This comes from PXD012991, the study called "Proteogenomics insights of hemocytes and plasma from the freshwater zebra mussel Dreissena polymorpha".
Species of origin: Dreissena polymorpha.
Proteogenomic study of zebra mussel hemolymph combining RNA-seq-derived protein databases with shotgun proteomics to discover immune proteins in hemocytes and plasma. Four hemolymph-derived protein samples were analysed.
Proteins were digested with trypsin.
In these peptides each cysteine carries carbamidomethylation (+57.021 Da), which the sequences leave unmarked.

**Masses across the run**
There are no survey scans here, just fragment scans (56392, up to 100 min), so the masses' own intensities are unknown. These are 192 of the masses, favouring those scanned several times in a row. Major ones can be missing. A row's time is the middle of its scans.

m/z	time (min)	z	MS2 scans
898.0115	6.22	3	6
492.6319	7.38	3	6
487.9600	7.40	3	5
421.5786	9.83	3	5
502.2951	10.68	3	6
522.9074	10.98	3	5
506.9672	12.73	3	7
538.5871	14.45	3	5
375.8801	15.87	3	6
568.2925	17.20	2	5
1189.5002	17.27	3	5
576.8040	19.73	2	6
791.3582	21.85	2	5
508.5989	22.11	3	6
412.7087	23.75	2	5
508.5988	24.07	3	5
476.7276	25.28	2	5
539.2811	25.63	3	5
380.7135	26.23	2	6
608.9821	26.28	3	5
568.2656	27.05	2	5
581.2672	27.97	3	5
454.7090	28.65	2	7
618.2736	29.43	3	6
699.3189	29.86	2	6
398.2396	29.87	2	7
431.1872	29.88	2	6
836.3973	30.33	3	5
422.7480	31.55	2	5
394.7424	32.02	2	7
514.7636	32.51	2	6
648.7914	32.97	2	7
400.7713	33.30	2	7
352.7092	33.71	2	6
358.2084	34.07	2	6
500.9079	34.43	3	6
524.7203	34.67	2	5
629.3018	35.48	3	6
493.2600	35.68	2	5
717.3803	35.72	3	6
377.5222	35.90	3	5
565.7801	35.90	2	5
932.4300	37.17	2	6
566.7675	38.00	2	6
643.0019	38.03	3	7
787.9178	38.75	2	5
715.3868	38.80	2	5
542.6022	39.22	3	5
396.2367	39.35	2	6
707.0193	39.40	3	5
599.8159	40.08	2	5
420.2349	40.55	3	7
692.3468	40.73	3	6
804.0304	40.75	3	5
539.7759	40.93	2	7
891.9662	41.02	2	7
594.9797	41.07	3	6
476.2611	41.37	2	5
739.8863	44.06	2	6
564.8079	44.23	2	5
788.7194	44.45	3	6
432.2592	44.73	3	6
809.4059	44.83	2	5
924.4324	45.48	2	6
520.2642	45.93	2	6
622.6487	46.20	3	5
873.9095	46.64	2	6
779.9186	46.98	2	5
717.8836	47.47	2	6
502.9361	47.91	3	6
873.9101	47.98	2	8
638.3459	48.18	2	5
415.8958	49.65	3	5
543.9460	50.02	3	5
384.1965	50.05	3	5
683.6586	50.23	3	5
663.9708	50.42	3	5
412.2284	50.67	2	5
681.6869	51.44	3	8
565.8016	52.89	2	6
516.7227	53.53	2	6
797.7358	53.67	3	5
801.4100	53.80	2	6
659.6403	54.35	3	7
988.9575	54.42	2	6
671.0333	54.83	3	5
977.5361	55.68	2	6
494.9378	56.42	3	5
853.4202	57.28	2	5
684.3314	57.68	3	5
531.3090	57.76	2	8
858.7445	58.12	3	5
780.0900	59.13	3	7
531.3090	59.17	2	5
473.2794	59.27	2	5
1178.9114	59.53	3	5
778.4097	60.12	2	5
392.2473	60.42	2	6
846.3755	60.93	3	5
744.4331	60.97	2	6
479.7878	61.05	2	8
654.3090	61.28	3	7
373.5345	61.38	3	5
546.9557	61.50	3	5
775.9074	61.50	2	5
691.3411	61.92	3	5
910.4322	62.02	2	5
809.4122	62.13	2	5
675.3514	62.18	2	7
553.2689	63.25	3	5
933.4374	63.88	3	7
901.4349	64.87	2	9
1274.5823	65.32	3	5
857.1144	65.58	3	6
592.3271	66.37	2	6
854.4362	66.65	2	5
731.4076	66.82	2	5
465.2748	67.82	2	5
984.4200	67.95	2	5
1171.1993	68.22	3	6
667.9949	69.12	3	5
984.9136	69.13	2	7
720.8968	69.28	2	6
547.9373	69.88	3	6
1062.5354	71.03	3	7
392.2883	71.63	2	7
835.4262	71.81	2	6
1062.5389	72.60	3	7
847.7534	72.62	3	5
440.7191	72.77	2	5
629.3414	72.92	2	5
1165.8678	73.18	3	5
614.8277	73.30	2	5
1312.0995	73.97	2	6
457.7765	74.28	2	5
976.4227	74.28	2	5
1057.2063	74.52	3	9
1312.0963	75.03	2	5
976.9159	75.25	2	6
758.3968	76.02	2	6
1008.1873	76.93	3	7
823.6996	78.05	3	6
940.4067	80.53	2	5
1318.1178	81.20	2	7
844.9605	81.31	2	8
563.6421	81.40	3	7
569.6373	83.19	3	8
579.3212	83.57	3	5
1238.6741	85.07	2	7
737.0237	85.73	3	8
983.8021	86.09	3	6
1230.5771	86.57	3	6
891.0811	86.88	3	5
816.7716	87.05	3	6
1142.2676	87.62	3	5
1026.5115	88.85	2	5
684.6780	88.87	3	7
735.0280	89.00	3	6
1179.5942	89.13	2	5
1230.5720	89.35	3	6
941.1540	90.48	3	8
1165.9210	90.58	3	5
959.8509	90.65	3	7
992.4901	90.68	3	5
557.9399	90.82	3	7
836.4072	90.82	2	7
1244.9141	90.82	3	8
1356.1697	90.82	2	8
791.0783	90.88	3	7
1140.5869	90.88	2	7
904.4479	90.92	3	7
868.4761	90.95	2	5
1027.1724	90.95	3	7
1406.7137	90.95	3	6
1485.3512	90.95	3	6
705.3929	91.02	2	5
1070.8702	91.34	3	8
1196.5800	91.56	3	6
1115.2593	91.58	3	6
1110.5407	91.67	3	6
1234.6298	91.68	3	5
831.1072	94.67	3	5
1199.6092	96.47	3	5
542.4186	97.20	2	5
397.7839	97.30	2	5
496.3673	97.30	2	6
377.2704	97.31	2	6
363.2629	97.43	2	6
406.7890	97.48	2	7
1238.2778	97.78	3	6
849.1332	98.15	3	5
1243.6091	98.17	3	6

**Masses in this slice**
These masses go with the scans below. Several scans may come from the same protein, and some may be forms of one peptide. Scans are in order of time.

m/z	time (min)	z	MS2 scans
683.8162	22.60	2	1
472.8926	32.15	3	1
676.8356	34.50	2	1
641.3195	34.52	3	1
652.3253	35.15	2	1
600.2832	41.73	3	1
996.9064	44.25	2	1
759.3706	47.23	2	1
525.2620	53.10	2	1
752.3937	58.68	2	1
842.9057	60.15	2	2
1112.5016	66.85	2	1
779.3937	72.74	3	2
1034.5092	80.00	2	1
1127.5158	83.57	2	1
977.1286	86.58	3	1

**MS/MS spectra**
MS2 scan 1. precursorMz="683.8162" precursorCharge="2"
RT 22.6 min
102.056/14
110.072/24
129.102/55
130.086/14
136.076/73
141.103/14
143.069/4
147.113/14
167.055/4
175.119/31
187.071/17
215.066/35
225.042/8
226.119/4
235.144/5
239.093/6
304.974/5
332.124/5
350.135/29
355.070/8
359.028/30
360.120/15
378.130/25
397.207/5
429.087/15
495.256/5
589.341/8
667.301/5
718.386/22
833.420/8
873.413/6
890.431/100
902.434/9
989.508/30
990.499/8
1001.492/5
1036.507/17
Likeliest peptide: no reliable match

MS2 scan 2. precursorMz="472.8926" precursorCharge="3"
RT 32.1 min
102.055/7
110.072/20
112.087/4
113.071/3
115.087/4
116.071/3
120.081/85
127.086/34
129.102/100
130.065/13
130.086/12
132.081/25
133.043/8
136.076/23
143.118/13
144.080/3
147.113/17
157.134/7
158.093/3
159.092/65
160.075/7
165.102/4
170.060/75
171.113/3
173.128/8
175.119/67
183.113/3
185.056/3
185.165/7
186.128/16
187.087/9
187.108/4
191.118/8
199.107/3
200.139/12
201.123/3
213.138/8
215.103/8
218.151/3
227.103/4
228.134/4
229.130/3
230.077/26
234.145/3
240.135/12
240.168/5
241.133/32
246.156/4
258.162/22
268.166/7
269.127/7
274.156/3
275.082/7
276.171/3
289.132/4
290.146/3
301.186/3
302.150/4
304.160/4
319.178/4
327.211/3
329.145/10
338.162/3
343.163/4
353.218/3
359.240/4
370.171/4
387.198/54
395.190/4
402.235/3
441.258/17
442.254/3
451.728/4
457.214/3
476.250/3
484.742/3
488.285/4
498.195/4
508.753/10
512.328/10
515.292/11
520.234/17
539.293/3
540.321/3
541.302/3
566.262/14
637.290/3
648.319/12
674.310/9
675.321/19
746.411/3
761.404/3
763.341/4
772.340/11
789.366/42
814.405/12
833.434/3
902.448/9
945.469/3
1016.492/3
Likeliest peptide: WVDNINCKPDR, probability 99%
Source protein: Metalloendopeptidase (DPMN_149958, A0A9D4FCS7)
Labelled peaks: R-NH3 immonium 112.09; C(cam) immonium 133.04; y1-NH3 158.09; W immonium 159.09; y1 175.12; a2 258.16; y2 290.15; int(VDN) 329.15; y5^2+ 338.16; int(DNI) 343.16; y3-NH3 370.17; y3 387.20; y6^2+ 395.19; y7^2+ 451.73; b4-NH3 498.20; y8^2+ 508.75; y4 515.29; y9^2+ 566.26; y5 675.32; y6-NH3 772.34; y6 789.37; y7 902.45; y8 1016.49

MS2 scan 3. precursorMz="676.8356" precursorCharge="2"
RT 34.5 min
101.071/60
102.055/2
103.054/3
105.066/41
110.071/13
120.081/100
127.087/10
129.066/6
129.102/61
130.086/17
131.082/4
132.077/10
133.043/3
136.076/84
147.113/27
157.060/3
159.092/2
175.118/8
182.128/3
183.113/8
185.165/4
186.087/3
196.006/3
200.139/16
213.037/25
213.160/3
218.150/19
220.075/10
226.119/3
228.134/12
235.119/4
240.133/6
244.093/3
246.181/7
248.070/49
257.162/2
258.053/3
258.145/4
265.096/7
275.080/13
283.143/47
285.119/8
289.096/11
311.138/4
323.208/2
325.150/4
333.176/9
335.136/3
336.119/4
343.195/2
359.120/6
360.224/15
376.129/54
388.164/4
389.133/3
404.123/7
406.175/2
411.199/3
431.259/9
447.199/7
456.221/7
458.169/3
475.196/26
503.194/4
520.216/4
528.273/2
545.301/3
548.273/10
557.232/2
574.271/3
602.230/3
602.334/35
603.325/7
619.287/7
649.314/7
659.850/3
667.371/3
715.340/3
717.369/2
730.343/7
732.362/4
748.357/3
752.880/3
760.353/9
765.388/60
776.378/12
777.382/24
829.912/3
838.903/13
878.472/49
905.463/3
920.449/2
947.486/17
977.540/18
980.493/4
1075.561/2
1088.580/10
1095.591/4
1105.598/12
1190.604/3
Likeliest peptide: SCQVIYGNANVK, probability 99%
Source protein: a variant or close relative of Metalloendopeptidase (DPMN_149958, A0A9D4FCS7)
Labelled peaks: Q immonium 101.07; y1-H2O 129.10; y1-NH3 130.09; C(cam) immonium 133.04; Y immonium 136.08; y1 147.11; a2 220.08; y2 246.18; b2 248.07; int(YGN) 335.14; y3-NH3 343.20; y3 360.22; b3 376.13; int(CQV) 388.16; int(YGNA) 406.18; y4 431.26; a4 447.20; b4-NH3 458.17; b4 475.20; y5-NH3 528.27; y5 545.30; y7-NH3 748.36; y7 765.39; y8 878.47; y9 977.54; y10-NH3 1088.58; y10 1105.60

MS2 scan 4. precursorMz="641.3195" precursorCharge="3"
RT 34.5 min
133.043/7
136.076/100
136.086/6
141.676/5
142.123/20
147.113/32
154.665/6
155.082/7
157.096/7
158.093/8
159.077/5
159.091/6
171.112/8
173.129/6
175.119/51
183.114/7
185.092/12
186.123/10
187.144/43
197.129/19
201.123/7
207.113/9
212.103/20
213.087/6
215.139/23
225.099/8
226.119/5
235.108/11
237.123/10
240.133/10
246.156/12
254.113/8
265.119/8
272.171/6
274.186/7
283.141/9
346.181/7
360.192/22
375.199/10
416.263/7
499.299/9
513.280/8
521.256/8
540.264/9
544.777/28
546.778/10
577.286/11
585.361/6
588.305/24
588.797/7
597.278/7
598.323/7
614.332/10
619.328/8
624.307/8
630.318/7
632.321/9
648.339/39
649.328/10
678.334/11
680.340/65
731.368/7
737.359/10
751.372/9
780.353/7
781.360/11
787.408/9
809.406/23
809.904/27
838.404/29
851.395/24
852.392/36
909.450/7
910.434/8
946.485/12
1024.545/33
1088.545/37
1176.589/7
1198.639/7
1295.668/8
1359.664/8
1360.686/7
Likeliest peptide: ITYANPSSPNAKDM(ox)LGAR, probability 99%
Source protein: Metalloendopeptidase (DPMN_149958, A0A9D4FCS7)
Labelled peaks: Y immonium 136.08; y1-NH3 158.09; y1 175.12; a2 187.14; b2-H2O 197.13; b2 215.14; y2 246.16; int(ANP) 283.14; b3-H2O 360.19; y4 416.26; y5-CH4SO 499.30; y10^2+ 544.78; y11^2+ 588.31; y6 678.33; b13^2+ 680.34; y14^2+ 737.36; y10 1088.55; y13-CH4SO 1295.67; b13 1359.66

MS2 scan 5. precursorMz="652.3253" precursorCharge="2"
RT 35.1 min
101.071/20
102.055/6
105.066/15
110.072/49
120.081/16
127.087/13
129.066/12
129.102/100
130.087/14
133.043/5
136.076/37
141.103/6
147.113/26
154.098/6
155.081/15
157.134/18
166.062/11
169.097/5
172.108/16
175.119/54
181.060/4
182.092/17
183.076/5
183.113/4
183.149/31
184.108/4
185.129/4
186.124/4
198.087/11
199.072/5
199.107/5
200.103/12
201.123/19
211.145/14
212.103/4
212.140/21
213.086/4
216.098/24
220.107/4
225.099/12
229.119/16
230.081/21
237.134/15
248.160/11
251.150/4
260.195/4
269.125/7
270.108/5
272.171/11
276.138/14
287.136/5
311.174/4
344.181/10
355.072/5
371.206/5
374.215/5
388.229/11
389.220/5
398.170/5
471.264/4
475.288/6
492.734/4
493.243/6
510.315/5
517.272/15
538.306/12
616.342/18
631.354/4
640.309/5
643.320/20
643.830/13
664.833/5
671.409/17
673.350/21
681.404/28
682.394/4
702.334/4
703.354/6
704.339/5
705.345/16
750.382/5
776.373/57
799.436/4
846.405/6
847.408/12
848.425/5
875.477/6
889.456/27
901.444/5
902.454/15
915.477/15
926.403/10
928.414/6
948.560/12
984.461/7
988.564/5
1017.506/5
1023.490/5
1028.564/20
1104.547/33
Likeliest peptide: QASQICVENVR, probability 99%
Source protein: Lysosomal Pro-X carboxypeptidase (DPMN_116222, A0A9D4KNF7)
Labelled peaks: a1 101.07; E immonium 102.06; C(cam) immonium 133.04; a2 172.11; y1 175.12; b2-H2O 182.09; b2-NH3 183.08; b2 200.10; b3-H2O 269.13; b3-NH3 270.11; b3 287.14; y3-NH3 371.21; y3 388.23; b4-NH3 398.17; y4 517.27; y5 616.34; precursor-H2O^2+ 643.32; y6 776.37; y7 889.46; y8 1017.51; y9 1104.55
Probably mixed in: M(ox)KLDEPVNLTK [z=2] - y1 147.11; y2 248.16; b2 276.14; b3 389.22; y4 475.29; y6 671.41; y8 915.48; y9 1028.56

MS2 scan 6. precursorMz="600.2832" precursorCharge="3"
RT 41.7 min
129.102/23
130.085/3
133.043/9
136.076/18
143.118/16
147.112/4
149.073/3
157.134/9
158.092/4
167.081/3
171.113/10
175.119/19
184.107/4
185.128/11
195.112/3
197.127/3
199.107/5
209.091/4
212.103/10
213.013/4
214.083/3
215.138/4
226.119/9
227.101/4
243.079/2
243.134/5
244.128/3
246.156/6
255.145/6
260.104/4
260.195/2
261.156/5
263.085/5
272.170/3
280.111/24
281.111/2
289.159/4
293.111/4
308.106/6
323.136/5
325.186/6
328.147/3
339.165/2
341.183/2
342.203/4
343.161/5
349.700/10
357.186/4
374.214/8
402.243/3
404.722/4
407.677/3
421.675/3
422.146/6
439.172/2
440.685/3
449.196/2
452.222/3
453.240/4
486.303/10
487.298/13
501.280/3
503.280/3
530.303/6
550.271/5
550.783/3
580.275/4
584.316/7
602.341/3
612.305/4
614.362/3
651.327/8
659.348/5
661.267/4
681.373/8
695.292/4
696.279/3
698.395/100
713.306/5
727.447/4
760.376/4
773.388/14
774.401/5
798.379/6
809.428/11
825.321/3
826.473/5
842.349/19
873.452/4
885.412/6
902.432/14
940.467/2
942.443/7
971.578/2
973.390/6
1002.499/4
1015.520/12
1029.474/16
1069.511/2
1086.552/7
Likeliest peptide: CFNKYEMQPNLQAR, probability 99%
Source protein: a variant or close relative of Metalloendopeptidase (DPMN_149958, A0A9D4FCS7)
Labelled peaks: a1 133.04; Y immonium 136.08; y1-NH3 158.09; y1 175.12; int(PN-CO) 184.11; int(PN) 212.10; int(QP) 226.12; y2 246.16; int(MQ) 260.10; a2 280.11; int(YE) 293.11; b2 308.11; int(PNL) 325.19; y6-NH3^2+ 341.18; y6^2+ 349.70; y3-NH3 357.19; y3 374.21; b6^2+ 421.68; b3 422.15; y4 487.30; y5-NH3 584.32; y6-NH3 681.37; b5-H2O 695.29; b5-NH3 696.28; y6 698.40; b5 713.31; y7-NH3 809.43; b6-NH3 825.32; b6 842.35; y8-NH3 940.47; b7 973.39; y9-NH3 1069.51
Probably mixed in: LALENEQLNR [z=2] - b2 185.13; y2 289.16; y3 402.24; y4 530.30; y5 659.35; y6 773.39; y7 902.43; y8 1015.52; y9 1086.55

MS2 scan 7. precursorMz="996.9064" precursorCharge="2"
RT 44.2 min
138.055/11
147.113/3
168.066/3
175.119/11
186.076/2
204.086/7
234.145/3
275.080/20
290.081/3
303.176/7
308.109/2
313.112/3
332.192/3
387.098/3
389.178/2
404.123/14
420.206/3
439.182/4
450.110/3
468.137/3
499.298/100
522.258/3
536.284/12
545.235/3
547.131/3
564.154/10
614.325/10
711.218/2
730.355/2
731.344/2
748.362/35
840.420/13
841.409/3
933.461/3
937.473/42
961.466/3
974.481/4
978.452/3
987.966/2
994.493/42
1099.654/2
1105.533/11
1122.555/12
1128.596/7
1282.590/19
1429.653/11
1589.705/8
Likeliest peptide: NCECFCQGPPEDPVQR, probability 99%
Source protein: a variant or close relative of Metalloendopeptidase (DPMN_149958, A0A9D4FCS7)
Labelled peaks: y1 175.12; b2 275.08; int(CE) 290.08; y2 303.18; b3-NH3 387.10; b3 404.12; int(PPED) 439.18; int(CEC) 450.11; int(CFC) 468.14; y4 499.30; b4-NH3 547.13; b4 564.15; y5 614.33; b5 711.22; y7 840.42; y8 937.47; y9 994.49; y10-NH3 1105.53; y10 1122.56; y11 1282.59; y12 1429.65

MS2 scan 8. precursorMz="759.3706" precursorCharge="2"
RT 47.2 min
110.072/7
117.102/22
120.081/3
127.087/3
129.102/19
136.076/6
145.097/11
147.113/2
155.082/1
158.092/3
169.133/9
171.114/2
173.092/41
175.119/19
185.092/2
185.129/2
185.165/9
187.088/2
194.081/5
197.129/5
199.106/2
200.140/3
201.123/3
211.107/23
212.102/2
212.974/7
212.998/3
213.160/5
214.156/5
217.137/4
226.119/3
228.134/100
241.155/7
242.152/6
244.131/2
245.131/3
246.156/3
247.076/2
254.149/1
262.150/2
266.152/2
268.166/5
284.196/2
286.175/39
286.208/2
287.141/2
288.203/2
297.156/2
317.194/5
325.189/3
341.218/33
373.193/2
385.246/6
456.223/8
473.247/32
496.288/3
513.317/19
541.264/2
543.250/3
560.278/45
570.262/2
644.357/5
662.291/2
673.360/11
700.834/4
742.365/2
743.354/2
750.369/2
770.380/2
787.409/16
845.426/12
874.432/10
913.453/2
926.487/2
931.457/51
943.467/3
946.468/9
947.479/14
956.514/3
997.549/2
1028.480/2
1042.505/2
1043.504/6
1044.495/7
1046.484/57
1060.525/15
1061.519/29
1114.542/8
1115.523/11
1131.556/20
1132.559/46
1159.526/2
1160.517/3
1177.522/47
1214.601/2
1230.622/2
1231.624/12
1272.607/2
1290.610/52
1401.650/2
Likeliest peptide: VQLMDGSNISPNSR, probability 99%
Source protein: Metalloendopeptidase (DPMN_149958, A0A9D4FCS7)
Labelled peaks: y1-NH3 158.09; y1 175.12; int(SP) 185.09; a2 200.14; int(IS) 201.12; b2-NH3 211.11; int(PN) 212.10; int(LM-CO) 217.14; b2 228.13; int(LM) 245.13; int(MD) 247.08; y2 262.15; b3 341.22; y4-NH3 456.22; y4 473.25; y5-NH3 543.25; y5 560.28; b5-NH3 570.26; y6 673.36; y13-H2O^2+ 700.83; precursor-H2O^2+ 750.37; y7-NH3 770.38; y7 787.41; y8 874.43; y9-H2O 913.45; y9 931.46; b10-NH3 1028.48; y10 1046.48; y11-H2O 1159.53; y11 1177.52; y12-H2O 1272.61; y12 1290.61; y13-NH3 1401.65

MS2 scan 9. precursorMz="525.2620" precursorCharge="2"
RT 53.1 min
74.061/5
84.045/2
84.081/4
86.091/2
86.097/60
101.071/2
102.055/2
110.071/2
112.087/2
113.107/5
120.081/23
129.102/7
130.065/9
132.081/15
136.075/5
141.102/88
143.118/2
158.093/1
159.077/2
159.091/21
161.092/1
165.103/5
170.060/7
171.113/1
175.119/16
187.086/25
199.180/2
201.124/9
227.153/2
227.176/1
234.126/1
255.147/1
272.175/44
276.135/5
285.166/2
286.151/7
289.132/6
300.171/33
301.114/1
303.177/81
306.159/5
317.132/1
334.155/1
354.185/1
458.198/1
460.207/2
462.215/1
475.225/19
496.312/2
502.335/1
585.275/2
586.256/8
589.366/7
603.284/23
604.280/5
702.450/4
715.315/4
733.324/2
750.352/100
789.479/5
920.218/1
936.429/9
Likeliest peptide: LWFQGDQR, probability 99%
Source protein: Metalloendopeptidase (DPMN_149958, A0A9D4FCS7)
Labelled peaks: Q-NH3 immonium 84.05; L/I immonium 86.10; Q immonium 101.07; R-NH3 immonium 112.09; F immonium 120.08; y1-NH3 158.09; W immonium 159.09; y1 175.12; a2 272.18; int(FQ) 276.14; y2-H2O 285.17; y2-NH3 286.15; b2 300.17; int(QGD) 301.11; y2 303.18; int(WF-CO) 306.16; int(WF) 334.16; y4-NH3 458.20; y7-NH3^2+ 460.21; int(WFQ) 462.22; y4 475.23; y5-H2O 585.28; y5-NH3 586.26; y5 603.28; y6-NH3 733.32; y6 750.35; y7 936.43

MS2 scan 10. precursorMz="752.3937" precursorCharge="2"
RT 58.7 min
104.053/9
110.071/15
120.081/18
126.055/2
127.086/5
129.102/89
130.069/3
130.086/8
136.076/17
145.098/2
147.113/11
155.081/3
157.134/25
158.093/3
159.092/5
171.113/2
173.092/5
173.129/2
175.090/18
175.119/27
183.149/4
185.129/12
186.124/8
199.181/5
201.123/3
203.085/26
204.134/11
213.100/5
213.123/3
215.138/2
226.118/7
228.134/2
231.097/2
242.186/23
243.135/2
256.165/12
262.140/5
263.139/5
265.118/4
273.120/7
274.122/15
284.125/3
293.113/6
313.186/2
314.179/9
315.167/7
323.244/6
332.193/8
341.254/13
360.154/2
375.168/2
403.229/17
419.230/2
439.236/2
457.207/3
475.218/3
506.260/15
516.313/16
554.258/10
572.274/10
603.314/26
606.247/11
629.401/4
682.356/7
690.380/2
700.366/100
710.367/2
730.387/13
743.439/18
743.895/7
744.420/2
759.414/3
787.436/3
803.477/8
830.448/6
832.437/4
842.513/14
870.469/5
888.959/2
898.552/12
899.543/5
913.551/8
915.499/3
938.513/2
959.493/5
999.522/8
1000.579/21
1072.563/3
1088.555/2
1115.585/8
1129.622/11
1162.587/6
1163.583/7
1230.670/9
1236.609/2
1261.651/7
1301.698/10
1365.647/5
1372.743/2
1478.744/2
Likeliest peptide: MAATESAVNILAQGK, probability 99%
Source protein: Tetratricopeptide SHNi-TPR domain-containing protein (DPMN_192605, A0A9D3Y3S3)
Labelled peaks: M immonium 104.05; y1-H2O 129.10; y1-NH3 130.09; y1 147.11; a2 175.09; y2-H2O 186.12; b2 203.09; y2 204.13; b3 274.12; int(LAQ) 313.19; y3-NH3 315.17; y3 332.19; b4 375.17; y4 403.23; y5 516.31; y6 629.40; y7 743.44; y8 842.51; y9 913.55; y10 1000.58; y11 1129.62; y12 1230.67; y13 1301.70; y14 1372.74

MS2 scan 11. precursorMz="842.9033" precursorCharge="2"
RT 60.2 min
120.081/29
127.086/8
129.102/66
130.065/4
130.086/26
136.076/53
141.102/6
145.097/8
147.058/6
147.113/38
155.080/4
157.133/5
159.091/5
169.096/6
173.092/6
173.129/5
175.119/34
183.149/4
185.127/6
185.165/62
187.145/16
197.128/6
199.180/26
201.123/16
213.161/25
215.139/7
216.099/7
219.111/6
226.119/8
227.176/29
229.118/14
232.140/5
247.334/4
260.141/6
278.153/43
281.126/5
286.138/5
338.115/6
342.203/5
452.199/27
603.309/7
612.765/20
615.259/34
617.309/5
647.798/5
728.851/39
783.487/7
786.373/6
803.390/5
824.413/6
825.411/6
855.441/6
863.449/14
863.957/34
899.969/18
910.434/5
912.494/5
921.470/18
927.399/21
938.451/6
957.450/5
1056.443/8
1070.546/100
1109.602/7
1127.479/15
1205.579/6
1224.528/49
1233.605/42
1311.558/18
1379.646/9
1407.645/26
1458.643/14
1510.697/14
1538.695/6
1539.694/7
Likeliest peptide: IIFSPAEGCESYVGR, probability 99%
Source protein: a variant or close relative of Metalloendopeptidase (DPMN_149958, A0A9D4FCS7)
Labelled peaks: F immonium 120.08; Y immonium 136.08; y1 175.12; a2 199.18; b2 227.18; y2 232.14; y11^2+ 612.77; y14^2+ 786.37; y8 927.40; b9-H2O 957.45; y9 1056.44; y10 1127.48; y11 1224.53; y12 1311.56; y13 1458.64; b14 1510.70

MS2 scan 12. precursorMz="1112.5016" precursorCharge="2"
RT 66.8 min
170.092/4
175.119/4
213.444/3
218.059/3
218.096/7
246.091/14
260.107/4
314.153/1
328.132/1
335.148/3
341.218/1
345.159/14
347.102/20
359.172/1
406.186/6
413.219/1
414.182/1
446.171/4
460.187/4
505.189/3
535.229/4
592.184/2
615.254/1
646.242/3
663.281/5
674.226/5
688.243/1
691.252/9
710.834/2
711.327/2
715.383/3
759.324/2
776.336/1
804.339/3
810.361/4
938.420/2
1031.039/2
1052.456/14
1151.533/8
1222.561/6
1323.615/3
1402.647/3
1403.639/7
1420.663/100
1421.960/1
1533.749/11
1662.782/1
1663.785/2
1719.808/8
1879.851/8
Likeliest peptide: NMVCGEIPTAVNQFQEACR, probability 99%
Source protein: Tetratricopeptide SHNi-TPR domain-containing protein (DPMN_192605, A0A9D3Y3S3)
Labelled peaks: y1 175.12; int(CG) 218.06; a2 218.10; b2 246.09; int(VC) 260.11; b3-NH3 328.13; y2 335.15; b3 345.16; int(CGE) 347.10; y3 406.19; int(VCGE) 446.17; int(CGEI) 460.19; b4 505.19; y4 535.23; y5 663.28; b6-NH3 674.23; b6 691.25; y12^2+ 710.83; b7 804.34; y6 810.36; y7 938.42; y8 1052.46; y9 1151.53; y10 1222.56; y11 1323.62; y12-H2O 1402.65; y12-NH3 1403.64; y12 1420.66; y13 1533.75; y14 1662.78; y14 iso1 1663.79; y15 1719.81; y16 1879.85

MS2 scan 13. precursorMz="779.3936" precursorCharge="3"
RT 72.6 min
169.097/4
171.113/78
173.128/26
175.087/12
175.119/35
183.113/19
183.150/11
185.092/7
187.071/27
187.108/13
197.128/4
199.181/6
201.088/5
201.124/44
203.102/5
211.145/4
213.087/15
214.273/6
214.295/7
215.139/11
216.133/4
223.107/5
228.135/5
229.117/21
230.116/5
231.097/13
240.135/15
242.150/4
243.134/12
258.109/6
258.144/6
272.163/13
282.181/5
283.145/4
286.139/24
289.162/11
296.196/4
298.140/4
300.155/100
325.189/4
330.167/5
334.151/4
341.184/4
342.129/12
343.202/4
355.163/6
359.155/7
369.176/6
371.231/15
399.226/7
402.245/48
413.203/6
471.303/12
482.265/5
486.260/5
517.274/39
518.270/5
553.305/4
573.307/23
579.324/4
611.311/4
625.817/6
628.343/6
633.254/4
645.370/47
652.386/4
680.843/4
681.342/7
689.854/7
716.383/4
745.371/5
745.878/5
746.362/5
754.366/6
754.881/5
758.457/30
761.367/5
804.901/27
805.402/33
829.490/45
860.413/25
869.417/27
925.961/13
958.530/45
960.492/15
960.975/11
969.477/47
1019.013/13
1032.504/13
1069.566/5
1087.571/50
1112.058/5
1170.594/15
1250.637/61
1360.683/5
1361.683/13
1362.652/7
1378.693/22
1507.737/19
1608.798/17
Likeliest peptide: LGEVSLETEQYEEAIKDLNR, probability 99%
Source protein: Tetratricopeptide SHNi-TPR domain-containing protein (DPMN_192605, A0A9D3Y3S3)
Labelled peaks: int(VS-H2O) 169.10; b2 171.11; int(SL-CO) 173.13; y1 175.12; int(SL-H2O) 183.11; int(GE) 187.07; int(VS) 187.11; int(EA) 201.09; int(SL) 201.12; int(ET-CO) 203.10; int(ET-H2O) 213.09; int(LE-CO) 215.14; int(LN) 228.14; int(EV) 229.12; int(EQ-CO) 230.12; int(ET) 231.10; int(LE) 243.13; int(EQ) 258.11; a3 272.16; int(GEV) 286.14; y2 289.16; b3 300.16; int(SLE) 330.17; int(TEQ) 359.16; a4 371.23; b4 399.23; y3 402.25; b5 486.26; y4 517.27; y10^2+ 625.82; y5-NH3 628.34; y5 645.37; y11-H2O^2+ 680.84; y11-NH3^2+ 681.34; y11^2+ 689.85; y12-H2O^2+ 745.37; y12-H2O^2+ iso1 745.88; y12^2+ 754.37; y6 758.46; y13^2+ 804.90; y13^2+ iso1 805.40; y7 829.49; y14-H2O^2+ 860.41; y14^2+ 869.42; y15^2+ 925.96; y8 958.53; y16-NH3^2+ 960.98; y16^2+ 969.48; y17^2+ 1019.01; y9-H2O 1069.57; y9 1087.57; y19^2+ 1112.06; y10 1250.64; y11-H2O 1360.68; y11-NH3 1361.68; y11 1378.69; y12 1507.74; y13 1608.80

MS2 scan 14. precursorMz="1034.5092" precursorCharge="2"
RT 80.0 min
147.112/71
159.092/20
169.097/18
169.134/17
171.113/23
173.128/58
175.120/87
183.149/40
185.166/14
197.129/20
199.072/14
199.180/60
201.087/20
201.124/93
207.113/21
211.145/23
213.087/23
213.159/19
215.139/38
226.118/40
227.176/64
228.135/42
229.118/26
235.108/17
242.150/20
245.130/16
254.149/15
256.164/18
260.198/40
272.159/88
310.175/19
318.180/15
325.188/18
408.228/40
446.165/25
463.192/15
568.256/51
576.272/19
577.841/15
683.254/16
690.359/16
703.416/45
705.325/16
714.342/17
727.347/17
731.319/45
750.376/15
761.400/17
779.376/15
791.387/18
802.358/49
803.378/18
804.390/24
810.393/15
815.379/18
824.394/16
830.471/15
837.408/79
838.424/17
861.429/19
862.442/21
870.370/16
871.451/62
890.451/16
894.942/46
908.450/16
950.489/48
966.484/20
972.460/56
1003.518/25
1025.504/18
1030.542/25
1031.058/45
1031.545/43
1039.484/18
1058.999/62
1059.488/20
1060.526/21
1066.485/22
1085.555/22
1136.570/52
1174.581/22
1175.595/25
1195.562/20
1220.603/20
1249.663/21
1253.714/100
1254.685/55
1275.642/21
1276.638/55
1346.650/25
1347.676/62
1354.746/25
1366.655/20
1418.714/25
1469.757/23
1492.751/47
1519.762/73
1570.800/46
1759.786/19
Likeliest peptide: LLAETYYQ(deam)LGLAYCFNK, probability 80%; LLAETYYQLGLAYCFNK at M+1, probability 10%
Deamidation and a 13C precursor both add about 1 Da.
Source protein: Tetratricopeptide SHNi-TPR domain-containing protein (DPMN_192605, A0A9D3Y3S3)
Labelled peaks (first sequence): y1 147.11; a2 199.18; b2 227.18; y3 408.23; y4 568.26; y5 731.32; y6 802.36; y8 972.46; precursor-H2O^2+ 1025.50; y9 1085.56

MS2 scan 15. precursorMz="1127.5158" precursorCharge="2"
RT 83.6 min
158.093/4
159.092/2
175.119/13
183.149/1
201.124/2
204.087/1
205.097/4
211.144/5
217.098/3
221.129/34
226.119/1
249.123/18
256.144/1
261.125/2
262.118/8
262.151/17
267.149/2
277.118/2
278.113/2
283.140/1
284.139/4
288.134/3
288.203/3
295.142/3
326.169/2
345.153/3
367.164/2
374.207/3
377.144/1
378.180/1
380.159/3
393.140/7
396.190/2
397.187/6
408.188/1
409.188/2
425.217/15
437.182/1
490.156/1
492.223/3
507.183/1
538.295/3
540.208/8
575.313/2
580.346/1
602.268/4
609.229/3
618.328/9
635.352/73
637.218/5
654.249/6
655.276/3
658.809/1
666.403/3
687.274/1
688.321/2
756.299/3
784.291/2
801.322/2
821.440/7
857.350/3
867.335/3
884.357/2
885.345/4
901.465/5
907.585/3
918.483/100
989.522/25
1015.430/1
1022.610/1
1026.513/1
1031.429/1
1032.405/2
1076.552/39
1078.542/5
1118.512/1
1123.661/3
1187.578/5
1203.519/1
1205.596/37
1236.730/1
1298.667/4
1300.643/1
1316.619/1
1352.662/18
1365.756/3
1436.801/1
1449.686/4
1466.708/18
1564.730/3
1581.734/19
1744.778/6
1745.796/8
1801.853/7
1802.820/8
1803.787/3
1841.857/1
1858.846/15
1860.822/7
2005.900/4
Likeliest peptide: TFFGGYDNFESAPWPLYSR, probability 99%
Source protein: Uncharacterized protein (DPMN_186528, A0A9D4DNF8)
Labelled peaks: y1-NH3 158.09; W immonium 159.09; y1 175.12; int(PL-CO) 183.15; int(FG) 205.10; int(PL) 211.14; a2 221.13; b2 249.12; int(PW-CO) 256.14; int(NF) 262.12; y2 262.15; int(FF-CO) 267.15; int(FE) 277.12; int(GGY) 278.11; int(PW) 284.14; int(FF) 295.14; int(PLY) 374.21; int(DNF) 377.14; b3-H2O 378.18; int(YDN) 393.14; b3 396.19; y3-NH3 408.19; int(FFGG) 409.19; y3 425.22; b5-H2O 492.22; y4 538.30; int(YDNF) 540.21; y5-NH3 618.33; y5 635.35; b8-H2O 884.36; b8-NH3 885.35; y7-NH3 901.47; y7 918.48; y8 989.52; b9-H2O 1031.43; b9-NH3 1032.41; y9 1076.55; precursor-H2O^2+ 1118.51; y10-H2O 1187.58; y10 1205.60; y11 1352.66; y12-NH3 1449.69; y12 1466.71; y13 1581.73; y16 1858.85; y17 2005.90

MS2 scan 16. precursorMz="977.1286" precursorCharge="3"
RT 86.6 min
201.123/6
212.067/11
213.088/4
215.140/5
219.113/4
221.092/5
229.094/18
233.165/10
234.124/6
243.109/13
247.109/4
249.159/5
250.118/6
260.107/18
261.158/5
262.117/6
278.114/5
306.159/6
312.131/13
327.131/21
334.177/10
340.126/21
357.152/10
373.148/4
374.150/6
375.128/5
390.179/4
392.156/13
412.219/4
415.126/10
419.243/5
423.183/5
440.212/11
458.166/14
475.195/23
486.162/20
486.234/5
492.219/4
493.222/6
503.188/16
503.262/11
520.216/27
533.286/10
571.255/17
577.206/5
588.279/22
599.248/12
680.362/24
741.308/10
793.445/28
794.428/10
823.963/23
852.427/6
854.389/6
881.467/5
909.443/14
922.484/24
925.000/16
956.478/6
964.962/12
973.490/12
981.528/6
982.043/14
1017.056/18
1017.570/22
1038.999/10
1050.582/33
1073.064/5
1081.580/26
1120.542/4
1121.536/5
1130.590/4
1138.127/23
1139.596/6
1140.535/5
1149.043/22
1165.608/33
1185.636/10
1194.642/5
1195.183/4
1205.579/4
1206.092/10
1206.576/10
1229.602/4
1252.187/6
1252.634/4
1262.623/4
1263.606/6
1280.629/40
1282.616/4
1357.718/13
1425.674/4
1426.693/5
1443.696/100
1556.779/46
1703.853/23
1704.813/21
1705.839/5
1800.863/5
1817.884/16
Likeliest peptide: GANNYIGYMQNFIYDDKEIFNLMR, probability 99%
Source protein: Uncharacterized protein (DPMN_186528, A0A9D4DNF8)
Labelled peaks: int(GY) 221.09; int(NN) 229.09; int(FI-CO) 233.17; int(NF-CO) 234.12; b3 243.11; int(NY-CO) 250.12; int(MQ) 260.11; int(FI) 261.16; int(NF) 262.12; int(NY) 278.11; y2 306.16; int(YIG) 334.18; b4-NH3 340.13; b4 357.15; int(MQN) 374.15; int(QNF) 390.18; int(NNY) 392.16; y3 419.24; a5 492.22; b5-NH3 503.19; int(QNFI) 503.26; b5 520.22; y4 533.29; y5 680.36; y6 793.45; y13^2+ 852.43; y14^2+ 909.44; y7 922.48; y15-NH3^2+ 964.96; y15^2+ 973.49; y16^2+ 1039.00; y8 1050.58; y17^2+ 1120.54; y18-NH3^2+ 1140.54; y18^2+ 1149.04; y9 1165.61; y19^2+ 1205.58; y10-H2O 1262.62; y10-NH3 1263.61; y10 1280.63; y11-H2O 1425.67; y11-NH3 1426.69; y11 1443.70; y12 1556.78; y13 1703.85; y14-NH3 1800.86; y14 1817.88

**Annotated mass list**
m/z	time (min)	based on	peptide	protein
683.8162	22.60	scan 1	unlabelled	-
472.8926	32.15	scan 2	WVDNINCKPDR	Metalloendopeptidase (A0A9D4FCS7)
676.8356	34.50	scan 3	SCQVIYGNANVK	a variant or close relative of Metalloendopeptidase (A0A9D4FCS7)
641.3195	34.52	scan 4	ITYANPSSPNAKDM(ox)LGAR	Metalloendopeptidase (A0A9D4FCS7)
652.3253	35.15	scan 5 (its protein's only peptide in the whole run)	QASQICVENVR	Lysosomal Pro-X carboxypeptidase (A0A9D4KNF7) (rests on one peptide)
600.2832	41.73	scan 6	CFNKYEMQPNLQAR	a variant or close relative of Metalloendopeptidase (A0A9D4FCS7)
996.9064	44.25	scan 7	NCECFCQGPPEDPVQR	a variant or close relative of Metalloendopeptidase (A0A9D4FCS7)
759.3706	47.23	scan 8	VQLMDGSNISPNSR	Metalloendopeptidase (A0A9D4FCS7)
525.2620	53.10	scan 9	LWFQGDQR	Metalloendopeptidase (A0A9D4FCS7)
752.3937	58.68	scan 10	MAATESAVNILAQGK	Tetratricopeptide SHNi-TPR domain-containing protein (A0A9D3Y3S3)
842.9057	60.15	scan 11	IIFSPAEGCESYVGR	a variant or close relative of Metalloendopeptidase (A0A9D4FCS7)
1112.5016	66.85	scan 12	NMVCGEIPTAVNQFQEACR	Tetratricopeptide SHNi-TPR domain-containing protein (A0A9D3Y3S3)
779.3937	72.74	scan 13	LGEVSLETEQYEEAIKDLNR	Tetratricopeptide SHNi-TPR domain-containing protein (A0A9D3Y3S3)
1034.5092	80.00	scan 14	LLAETYYQ(deam)LGLAYCFNK (uncertain)	Tetratricopeptide SHNi-TPR domain-containing protein (A0A9D3Y3S3)
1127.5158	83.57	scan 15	TFFGGYDNFESAPWPLYSR	Uncharacterized protein (A0A9D4DNF8)
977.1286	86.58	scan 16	GANNYIGYMQNFIYDDKEIFNLMR	Uncharacterized protein (A0A9D4DNF8)

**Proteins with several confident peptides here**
- Scans 2, 3, 4, 6, 7, 8, 9 and 11: 8 peptides of Metalloendopeptidase (DPMN_149958, A0A9D4FCS7) or of its close relatives.
- Scans 10, 12, 13 and 14: 4 peptides of Tetratricopeptide SHNi-TPR domain-containing protein (DPMN_192605, A0A9D3Y3S3). These scans cover residues 15-29, 31-49, 445-464 and 479-495 of its 663 residues.
- Scans 15 and 16: 2 peptides of Uncharacterized protein (DPMN_186528, A0A9D4DNF8). These scans cover residues 377-395 and 607-630 of its 1010 residues.